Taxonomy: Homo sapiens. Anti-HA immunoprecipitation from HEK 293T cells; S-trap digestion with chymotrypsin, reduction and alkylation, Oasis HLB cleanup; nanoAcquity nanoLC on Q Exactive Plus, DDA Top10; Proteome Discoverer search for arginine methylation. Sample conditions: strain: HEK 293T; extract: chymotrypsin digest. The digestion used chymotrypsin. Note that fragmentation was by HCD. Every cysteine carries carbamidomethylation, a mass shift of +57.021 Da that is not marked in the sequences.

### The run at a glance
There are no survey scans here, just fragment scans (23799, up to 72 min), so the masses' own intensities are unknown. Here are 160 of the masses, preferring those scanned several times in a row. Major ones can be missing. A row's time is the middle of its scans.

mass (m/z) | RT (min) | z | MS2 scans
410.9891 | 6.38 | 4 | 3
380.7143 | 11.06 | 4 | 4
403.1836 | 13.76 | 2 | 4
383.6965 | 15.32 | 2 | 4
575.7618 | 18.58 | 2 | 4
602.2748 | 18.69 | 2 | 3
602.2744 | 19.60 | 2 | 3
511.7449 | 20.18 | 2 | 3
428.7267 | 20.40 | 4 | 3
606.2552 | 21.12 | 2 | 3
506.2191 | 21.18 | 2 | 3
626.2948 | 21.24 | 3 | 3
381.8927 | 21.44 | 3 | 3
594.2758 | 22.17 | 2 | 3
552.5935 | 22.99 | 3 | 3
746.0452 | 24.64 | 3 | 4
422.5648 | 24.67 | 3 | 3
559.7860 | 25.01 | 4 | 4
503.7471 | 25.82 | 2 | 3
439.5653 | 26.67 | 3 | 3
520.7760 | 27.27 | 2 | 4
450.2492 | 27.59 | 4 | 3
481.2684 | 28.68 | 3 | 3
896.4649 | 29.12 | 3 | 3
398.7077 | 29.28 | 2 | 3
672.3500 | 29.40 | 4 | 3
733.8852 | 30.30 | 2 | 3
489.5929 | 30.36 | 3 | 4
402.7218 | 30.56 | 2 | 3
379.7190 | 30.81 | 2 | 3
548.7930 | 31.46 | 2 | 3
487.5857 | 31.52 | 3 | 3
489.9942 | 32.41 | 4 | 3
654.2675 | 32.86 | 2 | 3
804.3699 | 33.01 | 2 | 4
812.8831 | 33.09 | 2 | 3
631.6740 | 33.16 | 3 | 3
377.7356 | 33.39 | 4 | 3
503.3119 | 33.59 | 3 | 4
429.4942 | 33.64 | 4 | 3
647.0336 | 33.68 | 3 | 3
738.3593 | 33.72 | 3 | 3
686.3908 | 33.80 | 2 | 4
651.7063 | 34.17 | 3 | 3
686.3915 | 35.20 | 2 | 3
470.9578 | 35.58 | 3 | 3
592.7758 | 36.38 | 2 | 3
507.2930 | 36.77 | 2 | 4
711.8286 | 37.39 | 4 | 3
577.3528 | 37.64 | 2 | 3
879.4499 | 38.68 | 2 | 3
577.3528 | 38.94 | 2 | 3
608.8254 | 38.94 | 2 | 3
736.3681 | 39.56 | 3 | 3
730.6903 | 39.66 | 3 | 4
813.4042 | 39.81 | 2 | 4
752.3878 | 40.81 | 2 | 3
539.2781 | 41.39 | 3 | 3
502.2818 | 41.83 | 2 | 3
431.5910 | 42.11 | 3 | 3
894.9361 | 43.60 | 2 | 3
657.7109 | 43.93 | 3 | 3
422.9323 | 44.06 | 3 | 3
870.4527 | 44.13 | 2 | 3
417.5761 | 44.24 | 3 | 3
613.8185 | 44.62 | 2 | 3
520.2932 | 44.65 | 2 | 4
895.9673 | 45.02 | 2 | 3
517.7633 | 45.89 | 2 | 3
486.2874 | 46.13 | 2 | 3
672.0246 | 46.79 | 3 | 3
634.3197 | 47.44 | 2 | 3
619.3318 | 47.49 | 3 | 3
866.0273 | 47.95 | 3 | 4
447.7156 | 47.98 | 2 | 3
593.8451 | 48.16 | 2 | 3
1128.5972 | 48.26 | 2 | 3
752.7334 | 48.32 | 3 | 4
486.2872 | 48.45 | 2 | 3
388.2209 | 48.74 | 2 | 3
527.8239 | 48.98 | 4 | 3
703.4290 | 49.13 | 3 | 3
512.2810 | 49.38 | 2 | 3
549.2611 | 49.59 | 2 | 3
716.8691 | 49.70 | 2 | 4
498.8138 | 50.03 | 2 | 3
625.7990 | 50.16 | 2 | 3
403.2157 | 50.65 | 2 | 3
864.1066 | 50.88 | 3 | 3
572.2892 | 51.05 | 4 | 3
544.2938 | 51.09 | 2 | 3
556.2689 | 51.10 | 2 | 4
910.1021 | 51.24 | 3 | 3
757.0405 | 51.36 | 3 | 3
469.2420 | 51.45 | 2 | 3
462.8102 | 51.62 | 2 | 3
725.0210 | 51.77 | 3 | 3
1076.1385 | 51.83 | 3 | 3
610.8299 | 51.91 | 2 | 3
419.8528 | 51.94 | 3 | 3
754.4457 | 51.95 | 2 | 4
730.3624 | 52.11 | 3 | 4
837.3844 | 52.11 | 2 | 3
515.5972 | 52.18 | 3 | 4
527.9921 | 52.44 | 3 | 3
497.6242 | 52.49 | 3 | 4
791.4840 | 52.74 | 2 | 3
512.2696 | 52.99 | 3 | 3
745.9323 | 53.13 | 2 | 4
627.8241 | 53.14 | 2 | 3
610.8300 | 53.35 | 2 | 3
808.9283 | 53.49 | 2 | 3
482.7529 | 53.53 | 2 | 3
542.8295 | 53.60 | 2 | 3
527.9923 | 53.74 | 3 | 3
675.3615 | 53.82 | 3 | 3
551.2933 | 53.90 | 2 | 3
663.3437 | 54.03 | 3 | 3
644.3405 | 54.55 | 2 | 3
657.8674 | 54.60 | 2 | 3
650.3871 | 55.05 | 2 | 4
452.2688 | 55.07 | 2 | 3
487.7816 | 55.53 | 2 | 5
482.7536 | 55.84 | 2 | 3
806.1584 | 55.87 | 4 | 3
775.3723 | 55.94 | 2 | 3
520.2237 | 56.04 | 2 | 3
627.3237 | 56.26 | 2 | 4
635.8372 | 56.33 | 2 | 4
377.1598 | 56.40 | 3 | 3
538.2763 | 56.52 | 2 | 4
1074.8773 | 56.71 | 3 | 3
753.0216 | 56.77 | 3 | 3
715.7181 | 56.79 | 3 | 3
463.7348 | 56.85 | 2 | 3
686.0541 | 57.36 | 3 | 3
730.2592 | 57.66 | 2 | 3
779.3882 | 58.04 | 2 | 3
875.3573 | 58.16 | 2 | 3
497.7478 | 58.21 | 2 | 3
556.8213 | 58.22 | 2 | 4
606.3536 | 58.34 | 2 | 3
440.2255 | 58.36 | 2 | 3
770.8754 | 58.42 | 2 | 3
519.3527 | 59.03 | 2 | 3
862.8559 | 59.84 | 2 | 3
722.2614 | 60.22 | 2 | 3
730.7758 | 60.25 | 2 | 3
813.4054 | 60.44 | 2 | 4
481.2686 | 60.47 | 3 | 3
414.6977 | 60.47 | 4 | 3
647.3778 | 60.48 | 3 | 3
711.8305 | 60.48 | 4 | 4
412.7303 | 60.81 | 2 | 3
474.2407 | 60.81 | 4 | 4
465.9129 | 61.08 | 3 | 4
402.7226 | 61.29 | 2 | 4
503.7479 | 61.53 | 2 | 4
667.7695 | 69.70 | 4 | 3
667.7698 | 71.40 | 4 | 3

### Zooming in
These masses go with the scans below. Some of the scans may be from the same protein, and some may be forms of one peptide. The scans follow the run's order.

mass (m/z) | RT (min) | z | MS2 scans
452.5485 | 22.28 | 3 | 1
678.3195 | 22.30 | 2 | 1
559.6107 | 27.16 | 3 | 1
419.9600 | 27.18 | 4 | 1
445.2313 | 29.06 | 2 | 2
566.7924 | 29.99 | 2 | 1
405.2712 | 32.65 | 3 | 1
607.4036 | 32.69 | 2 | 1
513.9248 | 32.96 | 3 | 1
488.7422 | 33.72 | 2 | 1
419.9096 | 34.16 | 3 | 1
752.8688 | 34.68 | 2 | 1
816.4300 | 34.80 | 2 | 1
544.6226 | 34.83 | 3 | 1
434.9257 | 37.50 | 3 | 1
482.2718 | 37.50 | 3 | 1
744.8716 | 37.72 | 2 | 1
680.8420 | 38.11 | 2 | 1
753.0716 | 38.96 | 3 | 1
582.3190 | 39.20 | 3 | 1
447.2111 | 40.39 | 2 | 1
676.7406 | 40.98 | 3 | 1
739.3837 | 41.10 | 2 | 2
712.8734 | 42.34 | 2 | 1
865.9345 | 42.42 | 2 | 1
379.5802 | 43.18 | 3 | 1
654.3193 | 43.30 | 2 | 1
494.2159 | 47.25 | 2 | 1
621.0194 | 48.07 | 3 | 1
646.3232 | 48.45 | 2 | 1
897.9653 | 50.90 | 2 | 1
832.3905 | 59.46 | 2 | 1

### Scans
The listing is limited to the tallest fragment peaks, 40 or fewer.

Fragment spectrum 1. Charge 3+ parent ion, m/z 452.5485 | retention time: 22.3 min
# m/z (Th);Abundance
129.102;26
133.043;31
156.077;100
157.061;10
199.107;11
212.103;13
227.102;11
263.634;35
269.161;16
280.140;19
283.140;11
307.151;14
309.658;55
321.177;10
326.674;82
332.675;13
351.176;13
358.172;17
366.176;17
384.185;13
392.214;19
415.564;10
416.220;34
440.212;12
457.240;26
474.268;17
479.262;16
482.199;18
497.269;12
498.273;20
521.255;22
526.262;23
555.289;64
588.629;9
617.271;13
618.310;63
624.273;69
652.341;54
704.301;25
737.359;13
What each peak is: 156.077 -> y1, 269.161 -> y2, 555.289 -> y6, 652.341 -> y7, 326.674 -> y7 2+, 358.172 -> b3, 457.240 -> b4, 617.271 -> b5, 704.301 -> b6, 227.102 -> b2-NH3, 440.212 -> b4-NH3, 212.103 -> int(PGG), 283.140 -> int(PGGA), 384.185 -> int(PGGAT), 497.269 -> int(PGGATI), 133.043 -> immonium C(cam)
Putative peptide: KDNVCSPGGATIH
Chance of being right: 99%
Alternative assignments: none found
Source protein: Pyrroline-5-carboxylate reductase 2 (PYCR2, Q96C36)

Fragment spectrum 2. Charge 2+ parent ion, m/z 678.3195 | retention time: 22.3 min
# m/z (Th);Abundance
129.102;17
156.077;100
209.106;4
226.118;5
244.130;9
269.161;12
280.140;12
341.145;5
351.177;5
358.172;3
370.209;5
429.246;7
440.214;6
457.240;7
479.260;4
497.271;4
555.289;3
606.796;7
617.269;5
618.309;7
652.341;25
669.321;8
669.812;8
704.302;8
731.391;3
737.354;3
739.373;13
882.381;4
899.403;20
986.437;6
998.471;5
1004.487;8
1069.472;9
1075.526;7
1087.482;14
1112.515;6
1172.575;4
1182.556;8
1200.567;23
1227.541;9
Same neutral mass as scan 1, at another charge and at about the same time. Shared peaks include scan 1's b3, b4, b5, b6, y1, y2, y6 and y7.
What each peak is: 156.077 -> y1, 269.161 -> y2, 370.209 -> y3, 555.289 -> y6, 652.341 -> y7, 739.373 -> y8, 899.403 -> y9, 998.471 -> y10, 1112.515 -> y11, 1227.541 -> y12, 244.130 -> b2, 358.172 -> b3, 457.240 -> b4, 617.269 -> b5, 704.302 -> b6, 986.437 -> b10, 1087.482 -> b11, 1200.567 -> b12, 226.118 -> b2-H2O, 341.145 -> b3-NH3, 440.214 -> b4-NH3, 1069.472 -> b11-H2O, 1182.556 -> b12-H2O, 429.246 -> a4, 1172.575 -> a12, 669.321 -> parent-H2O 2+, 669.812 -> parent-NH3 2+, 497.271 -> int(PGGATI)
Putative peptide: KDNVCSPGGATIH
Chance of being right: 99%
Alternative assignments: none found
Source protein: Pyrroline-5-carboxylate reductase 2 (PYCR2, Q96C36)

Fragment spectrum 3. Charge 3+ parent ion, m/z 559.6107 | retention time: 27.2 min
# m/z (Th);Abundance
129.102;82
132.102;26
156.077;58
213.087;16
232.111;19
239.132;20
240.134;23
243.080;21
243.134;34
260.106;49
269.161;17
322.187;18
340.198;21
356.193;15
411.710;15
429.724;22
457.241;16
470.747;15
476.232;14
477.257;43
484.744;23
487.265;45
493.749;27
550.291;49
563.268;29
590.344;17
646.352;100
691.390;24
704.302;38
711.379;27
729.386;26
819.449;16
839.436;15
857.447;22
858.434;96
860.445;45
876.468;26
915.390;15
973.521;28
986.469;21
Compared with scan 2, this peptide measures about 321.19 Da heavier. The peaks in common include that scan's b4, b6, y1 and y2. Moved by the same mass: scan 2's y3 to 691.390 (y6 here), y6 to 876.468 (y9 here), y7 to 973.521 (y10 here).
What each peak is: 156.077 -> y1, 269.161 -> y2, 340.198 -> y3, 477.257 -> y4, 239.132 -> y4 2+, 590.344 -> y5, 691.390 -> y6, 819.449 -> y8, 876.468 -> y9, 973.521 -> y10, 487.265 -> y10 2+, 457.241 -> b4, 704.302 -> b6, 322.187 -> y3-H2O
Putative peptide: KDNVCSPGGATIHALH
Chance of being right: 99%
Alternative assignments: none found
Source protein: Pyrroline-5-carboxylate reductase 2 (PYCR2, Q96C36)

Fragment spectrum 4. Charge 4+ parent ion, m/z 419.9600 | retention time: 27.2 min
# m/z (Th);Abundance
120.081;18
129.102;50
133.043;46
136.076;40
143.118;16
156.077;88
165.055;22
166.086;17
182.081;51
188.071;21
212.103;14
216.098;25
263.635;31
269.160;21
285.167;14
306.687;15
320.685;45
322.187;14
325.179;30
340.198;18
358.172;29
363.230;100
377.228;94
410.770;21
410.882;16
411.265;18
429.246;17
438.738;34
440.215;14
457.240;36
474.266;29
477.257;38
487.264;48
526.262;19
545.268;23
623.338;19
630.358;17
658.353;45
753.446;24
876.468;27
Same neutral mass as scan 3, at another charge and at about the same time. Shared peaks include scan 3's b4, y1, y2, y3, y4, y9 and y10 2+.
What each peak is: 156.077 -> y1, 269.160 -> y2, 340.198 -> y3, 477.257 -> y4, 876.468 -> y9, 438.738 -> y9 2+, 487.264 -> y10 2+, 325.179 -> y10 3+, 358.172 -> b3, 457.240 -> b4, 322.187 -> y3-H2O, 440.215 -> b4-NH3, 429.246 -> a4, 212.103 -> int(PGG), 133.043 -> immonium C(cam)
Putative peptide: KDNVCSPGGATIHALH
Chance of being right: 99%
Alternative assignments: none found
Source protein: Pyrroline-5-carboxylate reductase 2 (PYCR2, Q96C36)

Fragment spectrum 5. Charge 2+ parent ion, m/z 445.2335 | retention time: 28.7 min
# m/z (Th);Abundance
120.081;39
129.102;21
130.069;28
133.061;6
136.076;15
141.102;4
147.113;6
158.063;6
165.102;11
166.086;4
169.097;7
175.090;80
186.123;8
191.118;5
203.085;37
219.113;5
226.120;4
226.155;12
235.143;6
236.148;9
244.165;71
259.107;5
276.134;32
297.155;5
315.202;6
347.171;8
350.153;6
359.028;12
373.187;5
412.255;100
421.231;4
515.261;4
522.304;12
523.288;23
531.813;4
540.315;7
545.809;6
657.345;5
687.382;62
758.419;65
What each peak is: 147.113 -> y1, 244.165 -> y2, 315.202 -> y3, 412.255 -> y4, 540.315 -> y5, 687.382 -> y6, 758.419 -> y7, 203.085 -> b2, 350.153 -> b3, 129.102 -> y1-H2O, 226.155 -> y2-H2O, 523.288 -> y5-NH3, 175.090 -> a2, 141.102 -> int(PA-CO), 169.097 -> int(PA), 191.118 -> int(AF-CO), 219.113 -> int(AF), 226.120 -> int(QP), 276.134 -> int(FQ), 297.155 -> int(QPA), 347.171 -> int(AFQ), 373.187 -> int(FQP), 120.081 -> immonium F
Putative peptide: MAFQPAPK
Chance of being right: 99%
Alternative assignments: none found
Source protein: Pyrroline-5-carboxylate reductase 2 (PYCR2, Q96C36)

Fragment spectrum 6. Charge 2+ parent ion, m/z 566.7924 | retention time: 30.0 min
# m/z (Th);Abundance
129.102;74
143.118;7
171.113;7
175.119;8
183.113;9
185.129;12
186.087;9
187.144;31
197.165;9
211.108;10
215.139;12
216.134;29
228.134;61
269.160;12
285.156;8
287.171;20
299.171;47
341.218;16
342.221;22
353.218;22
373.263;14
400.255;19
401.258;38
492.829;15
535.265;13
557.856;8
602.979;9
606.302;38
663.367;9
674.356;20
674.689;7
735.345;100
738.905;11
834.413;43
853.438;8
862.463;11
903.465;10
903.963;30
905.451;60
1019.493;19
What each peak is: 175.119 -> y1, 535.265 -> y4, 606.302 -> y5, 735.345 -> y6, 834.413 -> y7, 905.451 -> y8, 1019.493 -> y9, 228.134 -> b2, 299.171 -> b3, 211.108 -> b2-NH3, 143.118 -> int(AV-CO), 171.113 -> int(AV), 186.087 -> int(NA), 285.156 -> int(NAV)
Putative peptide: INAVEASCIR
Chance of being right: 99%
Alternative assignments: none found
Source protein: Pyrroline-5-carboxylate reductase 2 (PYCR2, Q96C36) (or a close relative)

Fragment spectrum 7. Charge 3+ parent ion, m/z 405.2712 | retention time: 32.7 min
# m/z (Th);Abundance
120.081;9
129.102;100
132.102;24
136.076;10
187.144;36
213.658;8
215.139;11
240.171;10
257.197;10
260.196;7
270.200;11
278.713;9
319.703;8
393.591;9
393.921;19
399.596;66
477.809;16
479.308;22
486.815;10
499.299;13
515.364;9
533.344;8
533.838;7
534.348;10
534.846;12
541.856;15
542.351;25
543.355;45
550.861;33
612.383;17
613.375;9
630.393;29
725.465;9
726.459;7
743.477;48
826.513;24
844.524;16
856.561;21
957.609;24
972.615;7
What each peak is: 132.102 -> y1, 260.196 -> y2, 515.364 -> y4, 630.393 -> y5, 743.477 -> y6, 856.561 -> y7, 957.609 -> y8, 479.308 -> y8 2+, 543.355 -> y9 2+, 257.197 -> b2, 129.102 -> b2 2+, 477.809 -> b8 2+, 541.856 -> b9 2+, 612.383 -> y5-H2O, 725.465 -> y6-H2O, 534.348 -> y9-H2O 2+, 534.846 -> y9-NH3 2+, 240.171 -> b2-NH3, 533.344 -> b9-NH3 2+, 399.596 -> parent-NH3 3+, 187.144 -> int(TL-CO), 215.139 -> int(TL), 499.299 -> int(DRVK)
Putative peptide: KKTLLDRVKL
Chance of being right: 99%
Alternative assignments: none found
Source protein: Pyrroline-5-carboxylate reductase 2 (PYCR2, Q96C36)

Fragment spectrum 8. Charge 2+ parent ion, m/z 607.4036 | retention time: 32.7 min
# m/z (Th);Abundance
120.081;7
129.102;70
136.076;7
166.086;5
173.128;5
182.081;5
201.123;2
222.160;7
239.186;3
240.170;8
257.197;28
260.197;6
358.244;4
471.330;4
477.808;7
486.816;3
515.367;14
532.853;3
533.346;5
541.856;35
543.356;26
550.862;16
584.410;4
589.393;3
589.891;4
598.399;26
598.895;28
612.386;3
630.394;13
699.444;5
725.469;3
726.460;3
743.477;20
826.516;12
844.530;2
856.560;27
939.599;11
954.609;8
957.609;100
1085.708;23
The same neutral mass as scan 7, in a different charge state and at about the same time. Recurring here: scan 7's b9 2+, y2, y4, y5, y6, y7, y8 and y9 2+.
What each peak is: 260.197 -> y2, 515.367 -> y4, 630.394 -> y5, 743.477 -> y6, 856.560 -> y7, 957.609 -> y8, 1085.708 -> y9, 543.356 -> y9 2+, 257.197 -> b2, 358.244 -> b3, 471.330 -> b4, 584.410 -> b5, 699.444 -> b6, 954.609 -> b8, 477.808 -> b8 2+, 541.856 -> b9 2+, 612.386 -> y5-H2O, 725.469 -> y6-H2O, 939.599 -> y8-H2O, 239.186 -> b2-H2O, 240.170 -> b2-NH3, 532.853 -> b9-H2O 2+, 533.346 -> b9-NH3 2+, 598.399 -> parent-H2O 2+, 598.895 -> parent-NH3 2+
Putative peptide: KKTLLDRVKL
Chance of being right: 99%
Alternative assignments: none found
Source protein: Pyrroline-5-carboxylate reductase 2 (PYCR2, Q96C36)

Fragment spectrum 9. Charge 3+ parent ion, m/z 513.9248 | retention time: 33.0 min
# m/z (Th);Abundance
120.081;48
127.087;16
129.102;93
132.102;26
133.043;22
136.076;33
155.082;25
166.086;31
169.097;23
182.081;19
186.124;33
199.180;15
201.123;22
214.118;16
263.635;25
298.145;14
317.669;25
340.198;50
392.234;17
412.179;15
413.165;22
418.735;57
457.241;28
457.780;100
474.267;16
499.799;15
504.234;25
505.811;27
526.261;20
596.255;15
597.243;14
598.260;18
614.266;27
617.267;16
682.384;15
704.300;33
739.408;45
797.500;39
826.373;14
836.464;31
Against scan 3, the neutral mass is about 137.06 Da lighter. Recurring here: that scan's b4 and b6. Shifted by that mass: scan 3's y2 to 132.102 (y1 here), y4 to 340.198 (y3 here), y8 to 682.384 (y7 here), y9 to 739.408 (y8 here), y10 to 836.464 (y9 here).
What each peak is: 132.102 -> y1, 340.198 -> y3, 682.384 -> y7, 739.408 -> y8, 836.464 -> y9, 418.735 -> y9 2+, 457.241 -> b4, 617.267 -> b5, 704.300 -> b6, 133.043 -> immonium C(cam)
Putative peptide: KDNVCSPGGATIHAL
Chance of being right: 99%
Alternative assignments: none found
Source protein: Pyrroline-5-carboxylate reductase 2 (PYCR2, Q96C36)

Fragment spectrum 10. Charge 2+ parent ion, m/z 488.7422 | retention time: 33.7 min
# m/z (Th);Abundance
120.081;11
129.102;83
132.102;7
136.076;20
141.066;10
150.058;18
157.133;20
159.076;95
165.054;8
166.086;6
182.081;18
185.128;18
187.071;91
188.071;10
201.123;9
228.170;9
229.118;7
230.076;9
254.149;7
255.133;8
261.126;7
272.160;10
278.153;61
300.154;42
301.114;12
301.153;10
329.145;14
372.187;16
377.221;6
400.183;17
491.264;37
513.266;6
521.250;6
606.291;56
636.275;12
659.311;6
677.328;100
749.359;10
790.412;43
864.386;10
What each peak is: 150.058 -> y1, 278.153 -> y2, 377.221 -> y3, 491.264 -> y5, 606.291 -> y6, 677.328 -> y7, 790.412 -> y8, 187.071 -> b2, 300.154 -> b3, 261.126 -> y2-NH3, 659.311 -> y7-H2O, 159.076 -> a2, 272.160 -> a3, 157.133 -> int(AL-CO), 185.128 -> int(AL), 228.170 -> int(VK), 230.076 -> int(DGG), 301.114 -> int(ADGG), 329.145 -> int(DGGV)
Putative peptide: DALADGGVKM
Chance of being right: 99%
Alternative assignments: none found
Source protein: Pyrroline-5-carboxylate reductase 2 (PYCR2, Q96C36) (or a close relative)

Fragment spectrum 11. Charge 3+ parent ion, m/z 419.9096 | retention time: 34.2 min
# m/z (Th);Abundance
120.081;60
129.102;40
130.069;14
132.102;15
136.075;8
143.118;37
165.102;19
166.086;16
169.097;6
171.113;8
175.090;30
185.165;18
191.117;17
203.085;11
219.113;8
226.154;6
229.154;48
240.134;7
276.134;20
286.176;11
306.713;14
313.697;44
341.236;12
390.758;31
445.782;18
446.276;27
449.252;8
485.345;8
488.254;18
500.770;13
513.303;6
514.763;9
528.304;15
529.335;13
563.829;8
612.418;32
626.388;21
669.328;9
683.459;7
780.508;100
Compared with scan 5, the neutral mass is about 368.25 Da heavier. Shared peaks include that scan's b2. Moved by the same mass: that scan's y2 to 612.418 (y5 here), y3 to 683.459 (y6 here), y4 to 780.508 (y7 here).
What each peak is: 612.418 -> y5, 306.713 -> y5 2+, 683.459 -> y6, 780.508 -> y7, 390.758 -> y7 2+, 203.085 -> b2, 446.276 -> y8-NH3 2+, 175.090 -> a2, 120.081 -> immonium F
Putative peptide: MAFQPAPKVIR
Chance of being right: 99%
Alternative assignments: none found
Source protein: Pyrroline-5-carboxylate reductase 2 (PYCR2, Q96C36)

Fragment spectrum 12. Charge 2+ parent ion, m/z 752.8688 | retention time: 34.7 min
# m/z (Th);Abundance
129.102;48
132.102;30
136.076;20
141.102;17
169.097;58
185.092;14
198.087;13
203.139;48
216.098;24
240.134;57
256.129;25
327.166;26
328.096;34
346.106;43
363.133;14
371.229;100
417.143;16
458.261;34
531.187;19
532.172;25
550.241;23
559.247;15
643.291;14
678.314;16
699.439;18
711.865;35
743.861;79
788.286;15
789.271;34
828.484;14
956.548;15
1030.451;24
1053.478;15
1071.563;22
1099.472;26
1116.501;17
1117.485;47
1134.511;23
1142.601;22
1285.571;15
What each peak is: 132.102 -> y1, 203.139 -> y2, 371.229 -> y4, 458.261 -> y5, 699.439 -> y7, 828.484 -> y8, 956.548 -> y9, 1071.563 -> y10, 1142.601 -> y11, 216.098 -> b2, 363.133 -> b3, 1134.511 -> b10, 198.087 -> b2-H2O, 346.106 -> b3-NH3, 417.143 -> b4-NH3, 531.187 -> b5-H2O, 532.172 -> b5-NH3, 788.286 -> b7-H2O, 789.271 -> b7-NH3, 1030.451 -> b9-NH3, 1116.501 -> b10-H2O, 1117.485 -> b10-NH3, 559.247 -> b10-NH3 2+, 1285.571 -> b12-NH3, 643.291 -> b12-NH3 2+, 678.314 -> b13-H2O 2+, 743.861 -> parent-H2O 2+, 141.102 -> int(PA-CO), 169.097 -> int(PA), 185.092 -> int(SP), 240.134 -> int(PAA), 256.129 -> int(SPA), 327.166 -> int(SPAA)
Putative peptide: QSM[+15.9949]ADQEKISPAAL
Chance of being right: 99%
Alternative assignments: none found
Source protein: Pyrroline-5-carboxylate reductase 2 (PYCR2, Q96C36)

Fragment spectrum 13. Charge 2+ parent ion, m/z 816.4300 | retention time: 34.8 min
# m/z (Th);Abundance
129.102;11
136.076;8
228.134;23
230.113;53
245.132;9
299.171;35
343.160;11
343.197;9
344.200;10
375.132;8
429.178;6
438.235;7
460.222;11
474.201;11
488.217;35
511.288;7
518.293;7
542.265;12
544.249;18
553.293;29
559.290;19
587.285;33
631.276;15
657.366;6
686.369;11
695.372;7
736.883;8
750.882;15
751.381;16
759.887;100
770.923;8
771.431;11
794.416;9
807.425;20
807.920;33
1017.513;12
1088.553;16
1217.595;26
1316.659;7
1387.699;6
What each peak is: 518.293 -> y4, 553.293 -> y9 2+, 759.887 -> y13 2+, 228.134 -> b2, 299.171 -> b3, 750.882 -> b13 2+, 657.366 -> y5-NH3, 1017.513 -> y8-NH3, 1088.553 -> y9-NH3, 1217.595 -> y10-NH3, 1316.659 -> y11-NH3, 1387.699 -> y12-NH3, 751.381 -> y13-NH3 2+, 807.425 -> parent-H2O 2+, 807.920 -> parent-NH3 2+
Putative peptide: INAVEASCIRTREL
Chance of being right: 99%
Alternative assignments: none found
Source protein: Pyrroline-5-carboxylate reductase 2 (PYCR2, Q96C36) (or a close relative)

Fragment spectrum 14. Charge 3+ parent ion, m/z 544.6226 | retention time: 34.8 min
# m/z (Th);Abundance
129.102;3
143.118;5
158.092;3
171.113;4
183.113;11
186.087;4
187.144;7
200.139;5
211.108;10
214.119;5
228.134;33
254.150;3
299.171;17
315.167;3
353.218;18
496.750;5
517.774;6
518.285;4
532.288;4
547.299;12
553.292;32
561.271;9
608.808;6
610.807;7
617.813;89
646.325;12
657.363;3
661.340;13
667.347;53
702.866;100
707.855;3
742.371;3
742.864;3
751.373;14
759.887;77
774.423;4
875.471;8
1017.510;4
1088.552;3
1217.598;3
Same neutral mass as scan 13, at another charge and at about the same time. The peaks in common include that scan's b2, b3, y9 2+ and y13 2+.
What each peak is: 517.774 -> y8 2+, 553.292 -> y9 2+, 617.813 -> y10 2+, 667.347 -> y11 2+, 702.866 -> y12 2+, 759.887 -> y13 2+, 228.134 -> b2, 299.171 -> b3, 657.363 -> y5-NH3, 1017.510 -> y8-NH3, 1088.552 -> y9-NH3, 1217.598 -> y10-NH3, 608.808 -> y10-H2O 2+, 751.373 -> y13-NH3 2+, 211.108 -> b2-NH3, 742.371 -> b13-NH3 2+, 200.139 -> a2, 143.118 -> int(AV-CO), 158.092 -> int(NA-CO), 171.113 -> int(AV), 186.087 -> int(NA)
Putative peptide: INAVEASCIRTREL
Chance of being right: 99%
Alternative assignments: none found
Source protein: Pyrroline-5-carboxylate reductase 2 (PYCR2, Q96C36) (or a close relative)

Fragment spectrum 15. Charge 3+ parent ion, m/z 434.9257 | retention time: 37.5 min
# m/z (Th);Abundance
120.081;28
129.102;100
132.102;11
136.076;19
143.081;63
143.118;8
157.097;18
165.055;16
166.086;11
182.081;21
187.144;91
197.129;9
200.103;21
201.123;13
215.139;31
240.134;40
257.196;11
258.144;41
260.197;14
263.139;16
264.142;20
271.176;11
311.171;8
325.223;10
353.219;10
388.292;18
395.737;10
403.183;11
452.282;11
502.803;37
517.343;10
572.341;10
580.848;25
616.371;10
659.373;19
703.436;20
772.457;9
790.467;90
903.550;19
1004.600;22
What each peak is: 132.102 -> y1, 260.197 -> y2, 388.292 -> y3, 703.436 -> y6, 790.467 -> y7, 395.737 -> y7 2+, 903.550 -> y8, 452.282 -> y8 2+, 1004.600 -> y9, 502.803 -> y9 2+, 580.848 -> y11 2+, 616.371 -> y12 2+, 143.081 -> b2, 200.103 -> b3, 772.457 -> y7-H2O, 129.102 -> int(GV-CO), 157.097 -> int(GV), 187.144 -> int(TI-CO), 197.129 -> int(TI-H2O), 201.123 -> int(VT), 215.139 -> int(TI), 240.134 -> int(EK-H2O), 257.196 -> int(KK), 258.144 -> int(EK), 403.183 -> int(SSVE)
Putative peptide: AAGVTISSVEKKL
Chance of being right: 99%
Alternative assignments: none found
Source protein: Pyrroline-5-carboxylate reductase 2 (PYCR2, Q96C36)

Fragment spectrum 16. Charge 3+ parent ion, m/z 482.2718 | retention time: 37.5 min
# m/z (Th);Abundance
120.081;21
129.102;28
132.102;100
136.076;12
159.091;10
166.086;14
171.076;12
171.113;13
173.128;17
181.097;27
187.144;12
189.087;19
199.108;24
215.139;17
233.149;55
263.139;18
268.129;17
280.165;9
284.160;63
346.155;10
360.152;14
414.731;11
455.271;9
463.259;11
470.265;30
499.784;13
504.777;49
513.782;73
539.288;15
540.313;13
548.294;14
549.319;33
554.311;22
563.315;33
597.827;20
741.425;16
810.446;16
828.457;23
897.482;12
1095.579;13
What each peak is: 132.102 -> y1, 233.149 -> y2, 741.425 -> b6, 828.457 -> b7, 414.731 -> b7 2+, 463.259 -> b8 2+, 513.782 -> b9 2+, 563.315 -> b10 2+, 215.139 -> y2-H2O, 810.446 -> b7-H2O, 504.777 -> b9-H2O 2+, 554.311 -> b10-H2O 2+, 597.827 -> b11-H2O 2+, 171.076 -> int(ST-H2O), 171.113 -> int(PT-CO), 181.097 -> int(PT-H2O), 189.087 -> int(ST), 199.108 -> int(PT)
Putative peptide: DRVKLESPTVSTL
Chance of being right: 99%
Alternative assignments: none found
Source protein: Pyrroline-5-carboxylate reductase 2 (PYCR2, Q96C36)

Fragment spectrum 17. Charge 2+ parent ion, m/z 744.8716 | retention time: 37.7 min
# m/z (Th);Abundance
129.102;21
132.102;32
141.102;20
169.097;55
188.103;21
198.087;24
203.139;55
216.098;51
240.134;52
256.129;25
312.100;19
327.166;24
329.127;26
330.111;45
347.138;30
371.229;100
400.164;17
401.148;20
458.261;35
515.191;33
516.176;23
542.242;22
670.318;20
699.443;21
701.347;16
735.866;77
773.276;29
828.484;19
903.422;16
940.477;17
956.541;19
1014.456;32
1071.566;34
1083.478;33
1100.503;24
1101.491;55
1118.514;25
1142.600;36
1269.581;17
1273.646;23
Relative to scan 12, this peptide measures about 15.99 Da lighter. Shared peaks include scan 12's y2, y4, y5, y7, y8, y9, y10 and y11. Moved by the same mass: that scan's b3 to 347.138, b10 to 1118.514.
What each peak is: 132.102 -> y1, 203.139 -> y2, 371.229 -> y4, 458.261 -> y5, 699.443 -> y7, 828.484 -> y8, 956.541 -> y9, 1071.566 -> y10, 1142.600 -> y11, 1273.646 -> y12, 216.098 -> b2, 347.138 -> b3, 1118.514 -> b10, 198.087 -> b2-H2O, 329.127 -> b3-H2O, 330.111 -> b3-NH3, 400.164 -> b4-H2O, 401.148 -> b4-NH3, 515.191 -> b5-H2O, 516.176 -> b5-NH3, 773.276 -> b7-NH3, 1014.456 -> b9-NH3, 1100.503 -> b10-H2O, 1101.491 -> b10-NH3, 1269.581 -> b12-NH3, 670.318 -> b13-H2O 2+, 188.103 -> a2, 735.866 -> parent-H2O 2+, 141.102 -> int(PA-CO), 169.097 -> int(PA), 240.134 -> int(PAA), 256.129 -> int(SPA), 327.166 -> int(SPAA)
Putative peptide: QSMADQEKISPAAL
Chance of being right: 99%
Alternative assignments: none found
Source protein: Pyrroline-5-carboxylate reductase 2 (PYCR2, Q96C36)

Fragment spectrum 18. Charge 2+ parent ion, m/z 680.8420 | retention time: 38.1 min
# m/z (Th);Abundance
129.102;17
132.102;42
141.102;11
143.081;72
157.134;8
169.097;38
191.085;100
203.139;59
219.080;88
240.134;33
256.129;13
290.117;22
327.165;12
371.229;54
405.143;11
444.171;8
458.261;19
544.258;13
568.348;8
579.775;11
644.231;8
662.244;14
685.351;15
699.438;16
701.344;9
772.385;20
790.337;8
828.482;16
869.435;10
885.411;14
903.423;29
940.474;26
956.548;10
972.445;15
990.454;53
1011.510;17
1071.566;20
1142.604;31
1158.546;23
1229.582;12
Against scan 17, the neutral mass is about 128.06 Da lighter. The peaks in common include scan 17's y2, y4, y5, y7, y8, y9, y10 and y11. Shifted by that mass: scan 17's b3 to 219.080 (b2 here), b10 to 990.454 (b9 here).
What each peak is: 132.102 -> y1, 203.139 -> y2, 371.229 -> y4, 458.261 -> y5, 699.438 -> y7, 828.482 -> y8, 956.548 -> y9, 1071.566 -> y10, 1142.604 -> y11, 219.080 -> b2, 290.117 -> b3, 405.143 -> b4, 662.244 -> b6, 790.337 -> b7, 903.423 -> b8, 990.454 -> b9, 544.258 -> b10 2+, 1158.546 -> b11, 579.775 -> b11 2+, 1229.582 -> b12, 644.231 -> b6-H2O, 885.411 -> b8-H2O, 972.445 -> b9-H2O, 191.085 -> a2, 141.102 -> int(PA-CO), 143.081 -> int(AA), 169.097 -> int(PA), 240.134 -> int(PAA), 256.129 -> int(SPA), 327.165 -> int(SPAA), 444.171 -> int(ADQE)
Putative peptide: SMADQEKISPAAL
Chance of being right: 99%
Alternative assignments: none found
Source protein: Pyrroline-5-carboxylate reductase 2 (PYCR2, Q96C36)

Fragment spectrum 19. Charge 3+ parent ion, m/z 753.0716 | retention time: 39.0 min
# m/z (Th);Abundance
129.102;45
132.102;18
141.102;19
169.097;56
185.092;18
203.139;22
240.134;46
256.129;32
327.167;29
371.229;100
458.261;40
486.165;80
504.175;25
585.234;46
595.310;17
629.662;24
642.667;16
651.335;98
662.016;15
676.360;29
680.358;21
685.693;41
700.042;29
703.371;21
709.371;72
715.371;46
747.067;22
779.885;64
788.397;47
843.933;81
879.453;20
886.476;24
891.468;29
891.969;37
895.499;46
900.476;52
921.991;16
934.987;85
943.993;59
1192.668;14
Against scan 17, the neutral mass is about 768.46 Da heavier. The peaks in common include that scan's y1, y2, y4 and y5.
What each peak is: 132.102 -> y1, 203.139 -> y2, 371.229 -> y4, 458.261 -> y5, 629.662 -> y17 3+, 651.335 -> b11 2+, 715.371 -> b12 2+, 779.885 -> b13 2+, 843.933 -> b14 2+, 900.476 -> b15 2+, 943.993 -> b16 2+, 891.468 -> b15-H2O 2+, 891.969 -> b15-NH3 2+, 934.987 -> b16-H2O 2+, 747.067 -> parent-H2O 3+, 141.102 -> int(PA-CO), 169.097 -> int(PA), 185.092 -> int(SP), 240.134 -> int(PAA), 256.129 -> int(SPA), 327.167 -> int(SPAA)
Putative peptide: IRTRELQSMADQEKISPAAL
Chance of being right: 90%
Alternative assignments: none found
Source protein: Pyrroline-5-carboxylate reductase 2 (PYCR2, Q96C36)

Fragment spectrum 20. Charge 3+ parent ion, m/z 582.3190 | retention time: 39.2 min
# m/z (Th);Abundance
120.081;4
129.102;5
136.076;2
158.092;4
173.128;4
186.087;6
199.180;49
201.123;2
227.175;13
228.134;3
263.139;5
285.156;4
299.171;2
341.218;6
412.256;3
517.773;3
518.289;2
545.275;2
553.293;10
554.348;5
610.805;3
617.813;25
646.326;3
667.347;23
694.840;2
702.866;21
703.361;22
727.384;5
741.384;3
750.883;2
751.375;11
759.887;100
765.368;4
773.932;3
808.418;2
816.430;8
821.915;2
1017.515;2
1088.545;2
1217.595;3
Against scan 14, the neutral mass is about 113.09 Da heavier. Shared peaks include that scan's y8 2+, y9 2+, y10 2+, y11 2+, y12 2+ and y13 2+. Shifted by that mass: scan 14's b2 to 341.218 (b3 here), b3 to 412.256 (b4 here).
What each peak is: 518.289 -> y4, 517.773 -> y8 2+, 553.293 -> y9 2+, 617.813 -> y10 2+, 667.347 -> y11 2+, 702.866 -> y12 2+, 759.887 -> y13 2+, 816.430 -> y14 2+, 227.175 -> b2, 341.218 -> b3, 412.256 -> b4, 1017.515 -> y8-NH3, 1088.545 -> y9-NH3, 1217.595 -> y10-NH3, 750.883 -> y13-H2O 2+, 751.375 -> y13-NH3 2+, 199.180 -> a2, 158.092 -> int(NA-CO), 186.087 -> int(NA), 228.134 -> int(IN), 285.156 -> int(NAV), 299.171 -> int(INA)
Putative peptide: LINAVEASCIRTREL
Chance of being right: 99%
Alternative assignments: none found
Source protein: Pyrroline-5-carboxylate reductase 2 (PYCR2, Q96C36) (or a close relative)

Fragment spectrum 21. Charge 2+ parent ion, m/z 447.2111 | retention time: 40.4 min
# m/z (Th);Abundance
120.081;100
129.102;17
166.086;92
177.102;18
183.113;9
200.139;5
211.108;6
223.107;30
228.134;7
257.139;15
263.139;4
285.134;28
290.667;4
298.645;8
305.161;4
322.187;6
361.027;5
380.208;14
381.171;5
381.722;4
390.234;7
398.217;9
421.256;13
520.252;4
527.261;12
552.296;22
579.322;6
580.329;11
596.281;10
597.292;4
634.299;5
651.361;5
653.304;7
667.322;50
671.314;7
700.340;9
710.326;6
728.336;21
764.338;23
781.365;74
What each peak is: 166.086 -> y1, 223.107 -> y2, 285.134 -> b2, 398.217 -> b3, 527.261 -> b4, 671.314 -> b6, 728.336 -> b7, 380.208 -> b3-H2O, 596.281 -> b5-H2O, 298.645 -> b5-H2O 2+, 653.304 -> b6-H2O, 710.326 -> b7-H2O, 257.139 -> a2, 700.340 -> a7, 120.081 -> immonium F
Putative peptide: HFLESGGF
Chance of being right: 85%
Alternative assignments: none found
Source protein: Pyrroline-5-carboxylate reductase 2 (PYCR2, Q96C36)
Apparently also in the isolation window: INDMVRF [z=2] - 228.134 -> b2, 322.187 -> y2, 421.256 -> y3, 552.296 -> y4, 667.322 -> y5, 781.365 -> y6

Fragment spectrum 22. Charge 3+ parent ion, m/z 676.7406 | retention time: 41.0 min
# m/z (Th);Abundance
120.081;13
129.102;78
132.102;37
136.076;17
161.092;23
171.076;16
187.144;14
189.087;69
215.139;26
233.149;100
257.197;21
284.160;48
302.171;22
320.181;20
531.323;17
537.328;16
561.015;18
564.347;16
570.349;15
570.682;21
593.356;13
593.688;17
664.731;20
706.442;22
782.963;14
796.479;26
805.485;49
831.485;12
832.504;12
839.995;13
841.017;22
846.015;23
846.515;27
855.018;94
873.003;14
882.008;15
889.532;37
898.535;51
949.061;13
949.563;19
Against scan 16, the neutral mass is about 583.41 Da heavier. Recurring here: that scan's y1 and y2. Shifted by that mass, divided by the ion's charge: that scan's b9 2+ to 805.485 (b14 2+ here), b10 2+ to 855.018 (b15 2+ here).
What each peak is: 132.102 -> y1, 233.149 -> y2, 320.181 -> y3, 257.197 -> b2, 129.102 -> b2 2+, 805.485 -> b14 2+, 855.018 -> b15 2+, 898.535 -> b16 2+, 949.061 -> b17 2+, 215.139 -> y2-H2O, 302.171 -> y3-H2O, 796.479 -> b14-H2O 2+, 846.015 -> b15-H2O 2+, 889.532 -> b16-H2O 2+, 161.092 -> int(ST-CO), 171.076 -> int(ST-H2O), 189.087 -> int(ST), 846.515 -> b15-H2O 2+ M+1, 949.563 -> b17 2+ M+1
Putative peptide: KKTLLDRVKLESPTVSTL
Chance of being right: 90%
Alternative assignments: none found
Source protein: Pyrroline-5-carboxylate reductase 2 (PYCR2, Q96C36)

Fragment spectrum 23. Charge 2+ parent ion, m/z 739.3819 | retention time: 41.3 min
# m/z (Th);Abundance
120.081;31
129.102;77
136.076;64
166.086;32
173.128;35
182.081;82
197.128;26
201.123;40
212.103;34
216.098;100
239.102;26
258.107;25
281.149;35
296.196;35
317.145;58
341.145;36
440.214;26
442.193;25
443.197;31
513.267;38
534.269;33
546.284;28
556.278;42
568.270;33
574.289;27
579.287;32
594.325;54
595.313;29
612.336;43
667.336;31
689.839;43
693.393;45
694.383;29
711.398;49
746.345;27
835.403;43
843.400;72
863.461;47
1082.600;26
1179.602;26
What each peak is: 182.081 -> y1, 281.149 -> y2, 216.098 -> b2, 317.145 -> b3, 513.267 -> b5, 612.336 -> b6, 711.398 -> b7, 594.325 -> b6-H2O, 595.313 -> b6-NH3, 693.393 -> b7-H2O, 694.383 -> b7-NH3, 1179.602 -> b12-H2O, 173.128 -> int(TV-CO), 197.128 -> int(PV), 201.123 -> int(TV), 258.107 -> int(QE), 296.196 -> int(PVV), 136.076 -> immonium Y
Putative peptide: TNTPVVVQEGATVY
Chance of being right: 99%
Alternative assignments: none found
Source protein: Pyrroline-5-carboxylate reductase 2 (PYCR2, Q96C36)

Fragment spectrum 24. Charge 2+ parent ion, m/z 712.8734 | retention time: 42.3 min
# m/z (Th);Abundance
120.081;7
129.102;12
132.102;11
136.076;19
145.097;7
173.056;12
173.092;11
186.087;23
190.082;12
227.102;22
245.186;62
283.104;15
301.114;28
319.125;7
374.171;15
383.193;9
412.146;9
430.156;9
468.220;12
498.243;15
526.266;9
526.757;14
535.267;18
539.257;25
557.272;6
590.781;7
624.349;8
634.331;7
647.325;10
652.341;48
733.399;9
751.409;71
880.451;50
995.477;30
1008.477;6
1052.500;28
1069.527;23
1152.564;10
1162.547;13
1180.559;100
What each peak is: 132.102 -> y1, 245.186 -> y2, 173.092 -> b2, 468.220 -> b5, 539.257 -> b6, 652.341 -> b7, 751.409 -> b8, 880.451 -> b9, 995.477 -> b10, 498.243 -> b10 2+, 1052.500 -> b11, 526.757 -> b11 2+, 1180.559 -> b12, 590.781 -> b12 2+, 647.325 -> b13 2+, 634.331 -> b7-H2O, 733.399 -> b8-H2O, 1162.547 -> b12-H2O, 145.097 -> a2, 624.349 -> a7, 1152.564 -> a12, 173.056 -> int(DG), 186.087 -> int(GQ), 301.114 -> int(DGQ), 430.156 -> int(EDGQ)
Putative peptide: ATGTHALVEDGQLL
Chance of being right: 99%
Alternative assignments: none found
Source protein: Pyrroline-5-carboxylate reductase 2 (PYCR2, Q96C36)

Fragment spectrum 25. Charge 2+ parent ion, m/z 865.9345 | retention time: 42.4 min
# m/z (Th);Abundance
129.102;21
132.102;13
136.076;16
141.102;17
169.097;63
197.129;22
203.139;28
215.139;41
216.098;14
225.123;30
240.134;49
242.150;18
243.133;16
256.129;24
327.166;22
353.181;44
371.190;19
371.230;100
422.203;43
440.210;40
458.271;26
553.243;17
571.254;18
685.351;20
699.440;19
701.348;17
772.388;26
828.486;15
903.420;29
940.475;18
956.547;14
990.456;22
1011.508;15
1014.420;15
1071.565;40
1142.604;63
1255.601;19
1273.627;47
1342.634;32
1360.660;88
Against scan 17, this peptide measures about 242.13 Da heavier. The peaks in common include that scan's y1, y2, y4, y7, y8, y9, y10 and y11. Moved by the same mass: scan 17's b10 to 1360.660 (b12 here).
What each peak is: 132.102 -> y1, 203.139 -> y2, 371.230 -> y4, 699.440 -> y7, 828.486 -> y8, 956.547 -> y9, 1071.565 -> y10, 1142.604 -> y11, 243.133 -> b2, 371.190 -> b3, 1273.627 -> b11, 1360.660 -> b12, 225.123 -> b2-H2O, 353.181 -> b3-H2O, 440.210 -> b4-H2O, 571.254 -> b5-H2O, 1014.420 -> b9-H2O, 1255.601 -> b11-H2O, 1342.634 -> b12-H2O, 215.139 -> a2, 141.102 -> int(PA-CO), 169.097 -> int(PA), 216.098 -> int(QS), 240.134 -> int(PAA), 242.150 -> int(LQ), 256.129 -> int(SPA), 327.166 -> int(SPAA)
Putative peptide: ELQSMADQEKISPAAL
Chance of being right: 99%
Alternative assignments: none found
Source protein: Pyrroline-5-carboxylate reductase 2 (PYCR2, Q96C36)

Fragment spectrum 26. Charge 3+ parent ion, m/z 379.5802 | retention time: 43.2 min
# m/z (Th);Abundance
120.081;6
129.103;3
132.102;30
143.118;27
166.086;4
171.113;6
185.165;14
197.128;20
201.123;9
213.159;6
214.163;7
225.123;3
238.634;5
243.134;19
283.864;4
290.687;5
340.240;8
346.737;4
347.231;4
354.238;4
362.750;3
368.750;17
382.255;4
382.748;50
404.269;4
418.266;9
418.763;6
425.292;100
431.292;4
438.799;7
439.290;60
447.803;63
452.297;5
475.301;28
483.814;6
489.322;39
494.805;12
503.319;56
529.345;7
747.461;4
What each peak is: 132.102 -> y1, 483.814 -> y8 2+, 171.113 -> b2, 290.687 -> b5 2+, 347.231 -> b6 2+, 382.748 -> b7 2+, 439.290 -> b8 2+, 503.319 -> b9 2+, 243.134 -> y2-NH3, 475.301 -> y8-NH3 2+, 747.461 -> b7-NH3, 494.805 -> b9-NH3 2+, 143.118 -> a2
Putative peptide: GLPRRLAIQL
Chance of being right: 99%
Alternative assignments: none found
Source protein: Pyrroline-5-carboxylate reductase 2 (PYCR2, Q96C36)

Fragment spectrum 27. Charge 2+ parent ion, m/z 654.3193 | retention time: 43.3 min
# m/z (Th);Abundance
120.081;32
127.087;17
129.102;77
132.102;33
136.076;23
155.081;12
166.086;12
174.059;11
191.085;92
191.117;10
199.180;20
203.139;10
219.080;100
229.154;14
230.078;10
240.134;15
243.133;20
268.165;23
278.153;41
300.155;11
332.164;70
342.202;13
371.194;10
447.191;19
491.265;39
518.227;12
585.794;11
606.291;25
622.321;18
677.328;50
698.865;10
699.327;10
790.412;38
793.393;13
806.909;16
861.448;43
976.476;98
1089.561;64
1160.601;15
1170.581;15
Relative to scan 10, the neutral mass is about 331.15 Da heavier. Shared peaks include scan 10's y2, y5, y6, y7 and y8. Shifted by that mass: that scan's b2 to 518.227 (b5 here).
What each peak is: 278.153 -> y2, 491.265 -> y5, 606.291 -> y6, 677.328 -> y7, 790.412 -> y8, 861.448 -> y9, 976.476 -> y10, 1089.561 -> y11, 1160.601 -> y12, 219.080 -> b2, 332.164 -> b3, 447.191 -> b4, 518.227 -> b5, 155.081 -> b2-CH4SO, 268.165 -> b3-CH4SO, 191.085 -> a2, 622.321 -> parent-CH4SO 2+, 230.078 -> int(DGG), 300.155 -> int(ALD), 371.194 -> int(ALDA)
Putative peptide: M[+15.9949]ALDALADGGVKM
Chance of being right: 99%
Alternative assignments: none found
Source protein: Pyrroline-5-carboxylate reductase 2 (PYCR2, Q96C36)

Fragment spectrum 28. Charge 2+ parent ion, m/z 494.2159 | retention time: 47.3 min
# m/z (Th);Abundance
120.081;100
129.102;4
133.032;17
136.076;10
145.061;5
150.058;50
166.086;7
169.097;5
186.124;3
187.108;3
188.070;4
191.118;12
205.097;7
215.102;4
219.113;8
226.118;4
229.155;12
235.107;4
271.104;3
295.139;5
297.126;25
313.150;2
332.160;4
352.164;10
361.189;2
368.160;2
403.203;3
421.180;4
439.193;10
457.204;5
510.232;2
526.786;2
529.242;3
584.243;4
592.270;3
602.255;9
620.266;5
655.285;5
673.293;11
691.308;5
What each peak is: 150.058 -> y1, 297.126 -> y2, 368.160 -> y3, 145.061 -> b2, 457.204 -> b6, 620.266 -> b7, 691.308 -> b8, 271.104 -> b4-H2O, 439.193 -> b6-H2O, 673.293 -> b8-H2O, 592.270 -> a7, 169.097 -> int(PA), 191.118 -> int(AF-CO), 219.113 -> int(AF), 226.118 -> int(GPA), 235.107 -> int(AY), 313.150 -> int(SGPA), 332.160 -> int(PAY), 120.081 -> immonium F, 136.076 -> immonium Y
Putative peptide: SGSGPAYAFM
Chance of being right: 99%
Alternative assignments: none found
Source protein: Pyrroline-5-carboxylate reductase 2 (PYCR2, Q96C36)

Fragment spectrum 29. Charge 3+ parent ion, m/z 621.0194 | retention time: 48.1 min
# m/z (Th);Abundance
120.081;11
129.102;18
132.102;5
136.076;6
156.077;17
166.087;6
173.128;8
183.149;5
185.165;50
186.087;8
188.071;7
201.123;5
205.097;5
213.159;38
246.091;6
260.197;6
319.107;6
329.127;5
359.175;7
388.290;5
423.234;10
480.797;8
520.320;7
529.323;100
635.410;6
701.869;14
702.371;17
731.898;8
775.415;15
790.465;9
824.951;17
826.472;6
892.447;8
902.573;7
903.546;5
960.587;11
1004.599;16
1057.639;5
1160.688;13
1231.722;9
Against scan 15, the neutral mass is about 558.28 Da heavier. The peaks in common include scan 15's y1, y2, y3, y7, y8 and y9.
What each peak is: 132.102 -> y1, 260.197 -> y2, 388.290 -> y3, 790.465 -> y7, 903.546 -> y8, 1004.599 -> y9, 1160.688 -> y11, 1231.722 -> y12, 731.898 -> y14 2+, 775.415 -> y15 2+, 824.951 -> y16 2+, 213.159 -> b2, 185.165 -> a2, 319.107 -> int(SCA)
Putative peptide: IVVSCAAGVTISSVEKKL
Chance of being right: 99%
Alternative assignments: none found
Source protein: Pyrroline-5-carboxylate reductase 2 (PYCR2, Q96C36)

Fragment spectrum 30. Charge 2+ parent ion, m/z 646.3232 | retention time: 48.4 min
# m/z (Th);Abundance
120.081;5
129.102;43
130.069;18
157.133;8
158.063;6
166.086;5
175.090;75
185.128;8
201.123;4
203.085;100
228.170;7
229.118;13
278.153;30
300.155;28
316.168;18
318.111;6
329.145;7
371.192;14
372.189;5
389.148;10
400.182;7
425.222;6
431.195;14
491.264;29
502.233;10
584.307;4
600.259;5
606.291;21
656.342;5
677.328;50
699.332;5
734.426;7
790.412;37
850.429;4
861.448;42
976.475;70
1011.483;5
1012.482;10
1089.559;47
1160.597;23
Against scan 27, this peptide measures about 15.99 Da lighter. The peaks in common include scan 27's y5, y6, y7, y8, y9, y10, y11 and y12. Shifted by that mass: scan 27's b2 to 203.085, b3 to 316.168, b4 to 431.195, b5 to 502.233.
What each peak is: 278.153 -> y2, 491.264 -> y5, 606.291 -> y6, 677.328 -> y7, 790.412 -> y8, 861.448 -> y9, 976.475 -> y10, 1089.559 -> y11, 1160.597 -> y12, 203.085 -> b2, 316.168 -> b3, 431.195 -> b4, 502.233 -> b5, 175.090 -> a2, 157.133 -> int(AL-CO), 185.128 -> int(AL), 201.123 -> int(LD-CO), 228.170 -> int(VK), 229.118 -> int(LD), 300.155 -> int(ALD), 329.145 -> int(DGGV), 371.192 -> int(ALDA)
Putative peptide: MALDALADGGVKM
Chance of being right: 99%
Alternative assignments: none found
Source protein: Pyrroline-5-carboxylate reductase 2 (PYCR2, Q96C36)

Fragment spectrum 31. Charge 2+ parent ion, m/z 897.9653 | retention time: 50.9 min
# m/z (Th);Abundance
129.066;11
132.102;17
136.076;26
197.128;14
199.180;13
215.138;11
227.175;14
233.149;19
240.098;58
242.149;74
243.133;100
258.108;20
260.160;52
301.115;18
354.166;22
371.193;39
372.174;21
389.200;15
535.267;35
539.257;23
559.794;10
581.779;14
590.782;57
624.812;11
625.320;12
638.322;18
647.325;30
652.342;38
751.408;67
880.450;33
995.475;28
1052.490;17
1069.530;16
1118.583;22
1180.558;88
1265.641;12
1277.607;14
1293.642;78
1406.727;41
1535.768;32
Relative to scan 24, this peptide measures about 370.18 Da heavier. The peaks in common include that scan's b7, b8, b9, b10, b12, b12 2+, b13 2+ and y1.
What each peak is: 132.102 -> y1, 260.160 -> y2, 389.200 -> y3, 539.257 -> b6, 652.342 -> b7, 751.408 -> b8, 880.450 -> b9, 995.475 -> b10, 1180.558 -> b12, 590.782 -> b12 2+, 1293.642 -> b13, 647.325 -> b13 2+, 1406.727 -> b14, 1535.768 -> b15, 242.149 -> y2-H2O, 243.133 -> y2-NH3, 371.193 -> y3-H2O, 372.174 -> y3-NH3, 581.779 -> b12-H2O 2+, 638.322 -> b13-H2O 2+, 1265.641 -> a13, 199.180 -> int(LL-CO), 227.175 -> int(LL), 240.098 -> int(EQ-H2O), 258.108 -> int(EQ), 301.115 -> int(DGQ)
Putative peptide: ATGTHALVEDGQLLEQL
Chance of being right: 99%
Alternative assignments: none found
Source protein: Pyrroline-5-carboxylate reductase 2 (PYCR2, Q96C36)

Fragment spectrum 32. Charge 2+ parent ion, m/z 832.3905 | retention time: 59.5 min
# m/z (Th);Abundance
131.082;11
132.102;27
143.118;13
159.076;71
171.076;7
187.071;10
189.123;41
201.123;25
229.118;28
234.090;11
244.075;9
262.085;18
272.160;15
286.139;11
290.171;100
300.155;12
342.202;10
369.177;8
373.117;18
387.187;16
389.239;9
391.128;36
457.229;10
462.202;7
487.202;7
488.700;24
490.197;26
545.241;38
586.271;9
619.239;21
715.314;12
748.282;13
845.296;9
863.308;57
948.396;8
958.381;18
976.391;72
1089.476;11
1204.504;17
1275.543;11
What each peak is: 132.102 -> y1, 189.123 -> y2, 290.171 -> y3, 389.239 -> y4, 262.085 -> b2, 391.128 -> b3, 490.197 -> b4, 619.239 -> b5, 748.282 -> b6, 863.308 -> b7, 976.391 -> b8, 1089.476 -> b9, 1204.504 -> b10, 1275.543 -> b11, 272.160 -> y3-H2O, 244.075 -> b2-H2O, 373.117 -> b3-H2O, 845.296 -> b7-H2O, 958.381 -> b8-H2O, 234.090 -> a2, 462.202 -> a4, 948.396 -> a8, 131.082 -> int(TG-CO), 159.076 -> int(TG), 187.071 -> int(DA), 201.123 -> int(VT), 229.118 -> int(EV), 286.139 -> int(DAV), 300.155 -> int(IDA), 342.202 -> int(DLI), 387.187 -> int(DAVT), 457.229 -> int(DLID), 487.202 -> int(EVEE)
Putative peptide: CTEVEEDLIDAVTGL
Chance of being right: 99%
Alternative assignments: none found
Source protein: Pyrroline-5-carboxylate reductase 2 (PYCR2, Q96C36) (or a close relative)

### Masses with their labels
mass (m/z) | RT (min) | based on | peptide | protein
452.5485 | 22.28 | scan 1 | KDNVCSPGGATIH | PYCR2
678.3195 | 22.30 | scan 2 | KDNVCSPGGATIH | PYCR2
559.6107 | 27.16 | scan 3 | KDNVCSPGGATIHALH | PYCR2
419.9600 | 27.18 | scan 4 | KDNVCSPGGATIHALH | PYCR2
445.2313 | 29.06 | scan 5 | MAFQPAPK | PYCR2
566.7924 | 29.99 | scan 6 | INAVEASCIR | PYCR2 (or a close relative)
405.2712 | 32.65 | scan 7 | KKTLLDRVKL | PYCR2
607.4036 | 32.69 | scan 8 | KKTLLDRVKL | PYCR2
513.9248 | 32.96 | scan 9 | KDNVCSPGGATIHAL | PYCR2
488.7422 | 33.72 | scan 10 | DALADGGVKM | PYCR2 (or a close relative)
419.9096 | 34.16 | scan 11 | MAFQPAPKVIR | PYCR2
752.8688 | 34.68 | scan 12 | QSM[+15.9949]ADQEKISPAAL | PYCR2
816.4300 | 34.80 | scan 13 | INAVEASCIRTREL | PYCR2 (or a close relative)
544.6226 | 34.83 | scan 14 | INAVEASCIRTREL | PYCR2 (or a close relative)
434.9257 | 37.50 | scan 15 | AAGVTISSVEKKL | PYCR2
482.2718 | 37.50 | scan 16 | DRVKLESPTVSTL | PYCR2
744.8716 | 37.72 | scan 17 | QSMADQEKISPAAL | PYCR2
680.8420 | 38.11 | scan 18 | SMADQEKISPAAL | PYCR2
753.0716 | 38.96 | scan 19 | IRTRELQSMADQEKISPAAL | PYCR2
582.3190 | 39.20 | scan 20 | LINAVEASCIRTREL | PYCR2 (or a close relative)
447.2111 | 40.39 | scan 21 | HFLESGGF | PYCR2
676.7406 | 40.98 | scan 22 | KKTLLDRVKLESPTVSTL | PYCR2
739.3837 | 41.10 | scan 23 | TNTPVVVQEGATVY | PYCR2
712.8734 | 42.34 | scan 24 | ATGTHALVEDGQLL | PYCR2
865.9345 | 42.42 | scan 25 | ELQSMADQEKISPAAL | PYCR2
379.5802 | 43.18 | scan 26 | GLPRRLAIQL | PYCR2
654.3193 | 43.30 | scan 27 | M[+15.9949]ALDALADGGVKM | PYCR2
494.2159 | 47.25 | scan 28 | SGSGPAYAFM | PYCR2
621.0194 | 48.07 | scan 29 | IVVSCAAGVTISSVEKKL | PYCR2
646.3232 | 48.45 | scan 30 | MALDALADGGVKM | PYCR2
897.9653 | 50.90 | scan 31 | ATGTHALVEDGQLLEQL | PYCR2
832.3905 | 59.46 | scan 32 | CTEVEEDLIDAVTGL | PYCR2 (or a close relative)

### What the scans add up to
- Scans 1, 2, 3, 4, 5, 6, 7, 8, 9, 10, 11, 12, 13, 14, 15, 16, 17, 18, 19, 20, 21, 22, 23, 24, 25, 26, 27, 28, 29, 30, 31 and 32: 26 peptides of Pyrroline-5-carboxylate reductase 2 (PYCR2, Q96C36). These scans cover residues 91-119, 122-152, 159-205, 228-250 and 254-300 of its 320 residues. 5 of the peptides could also come from a close relative.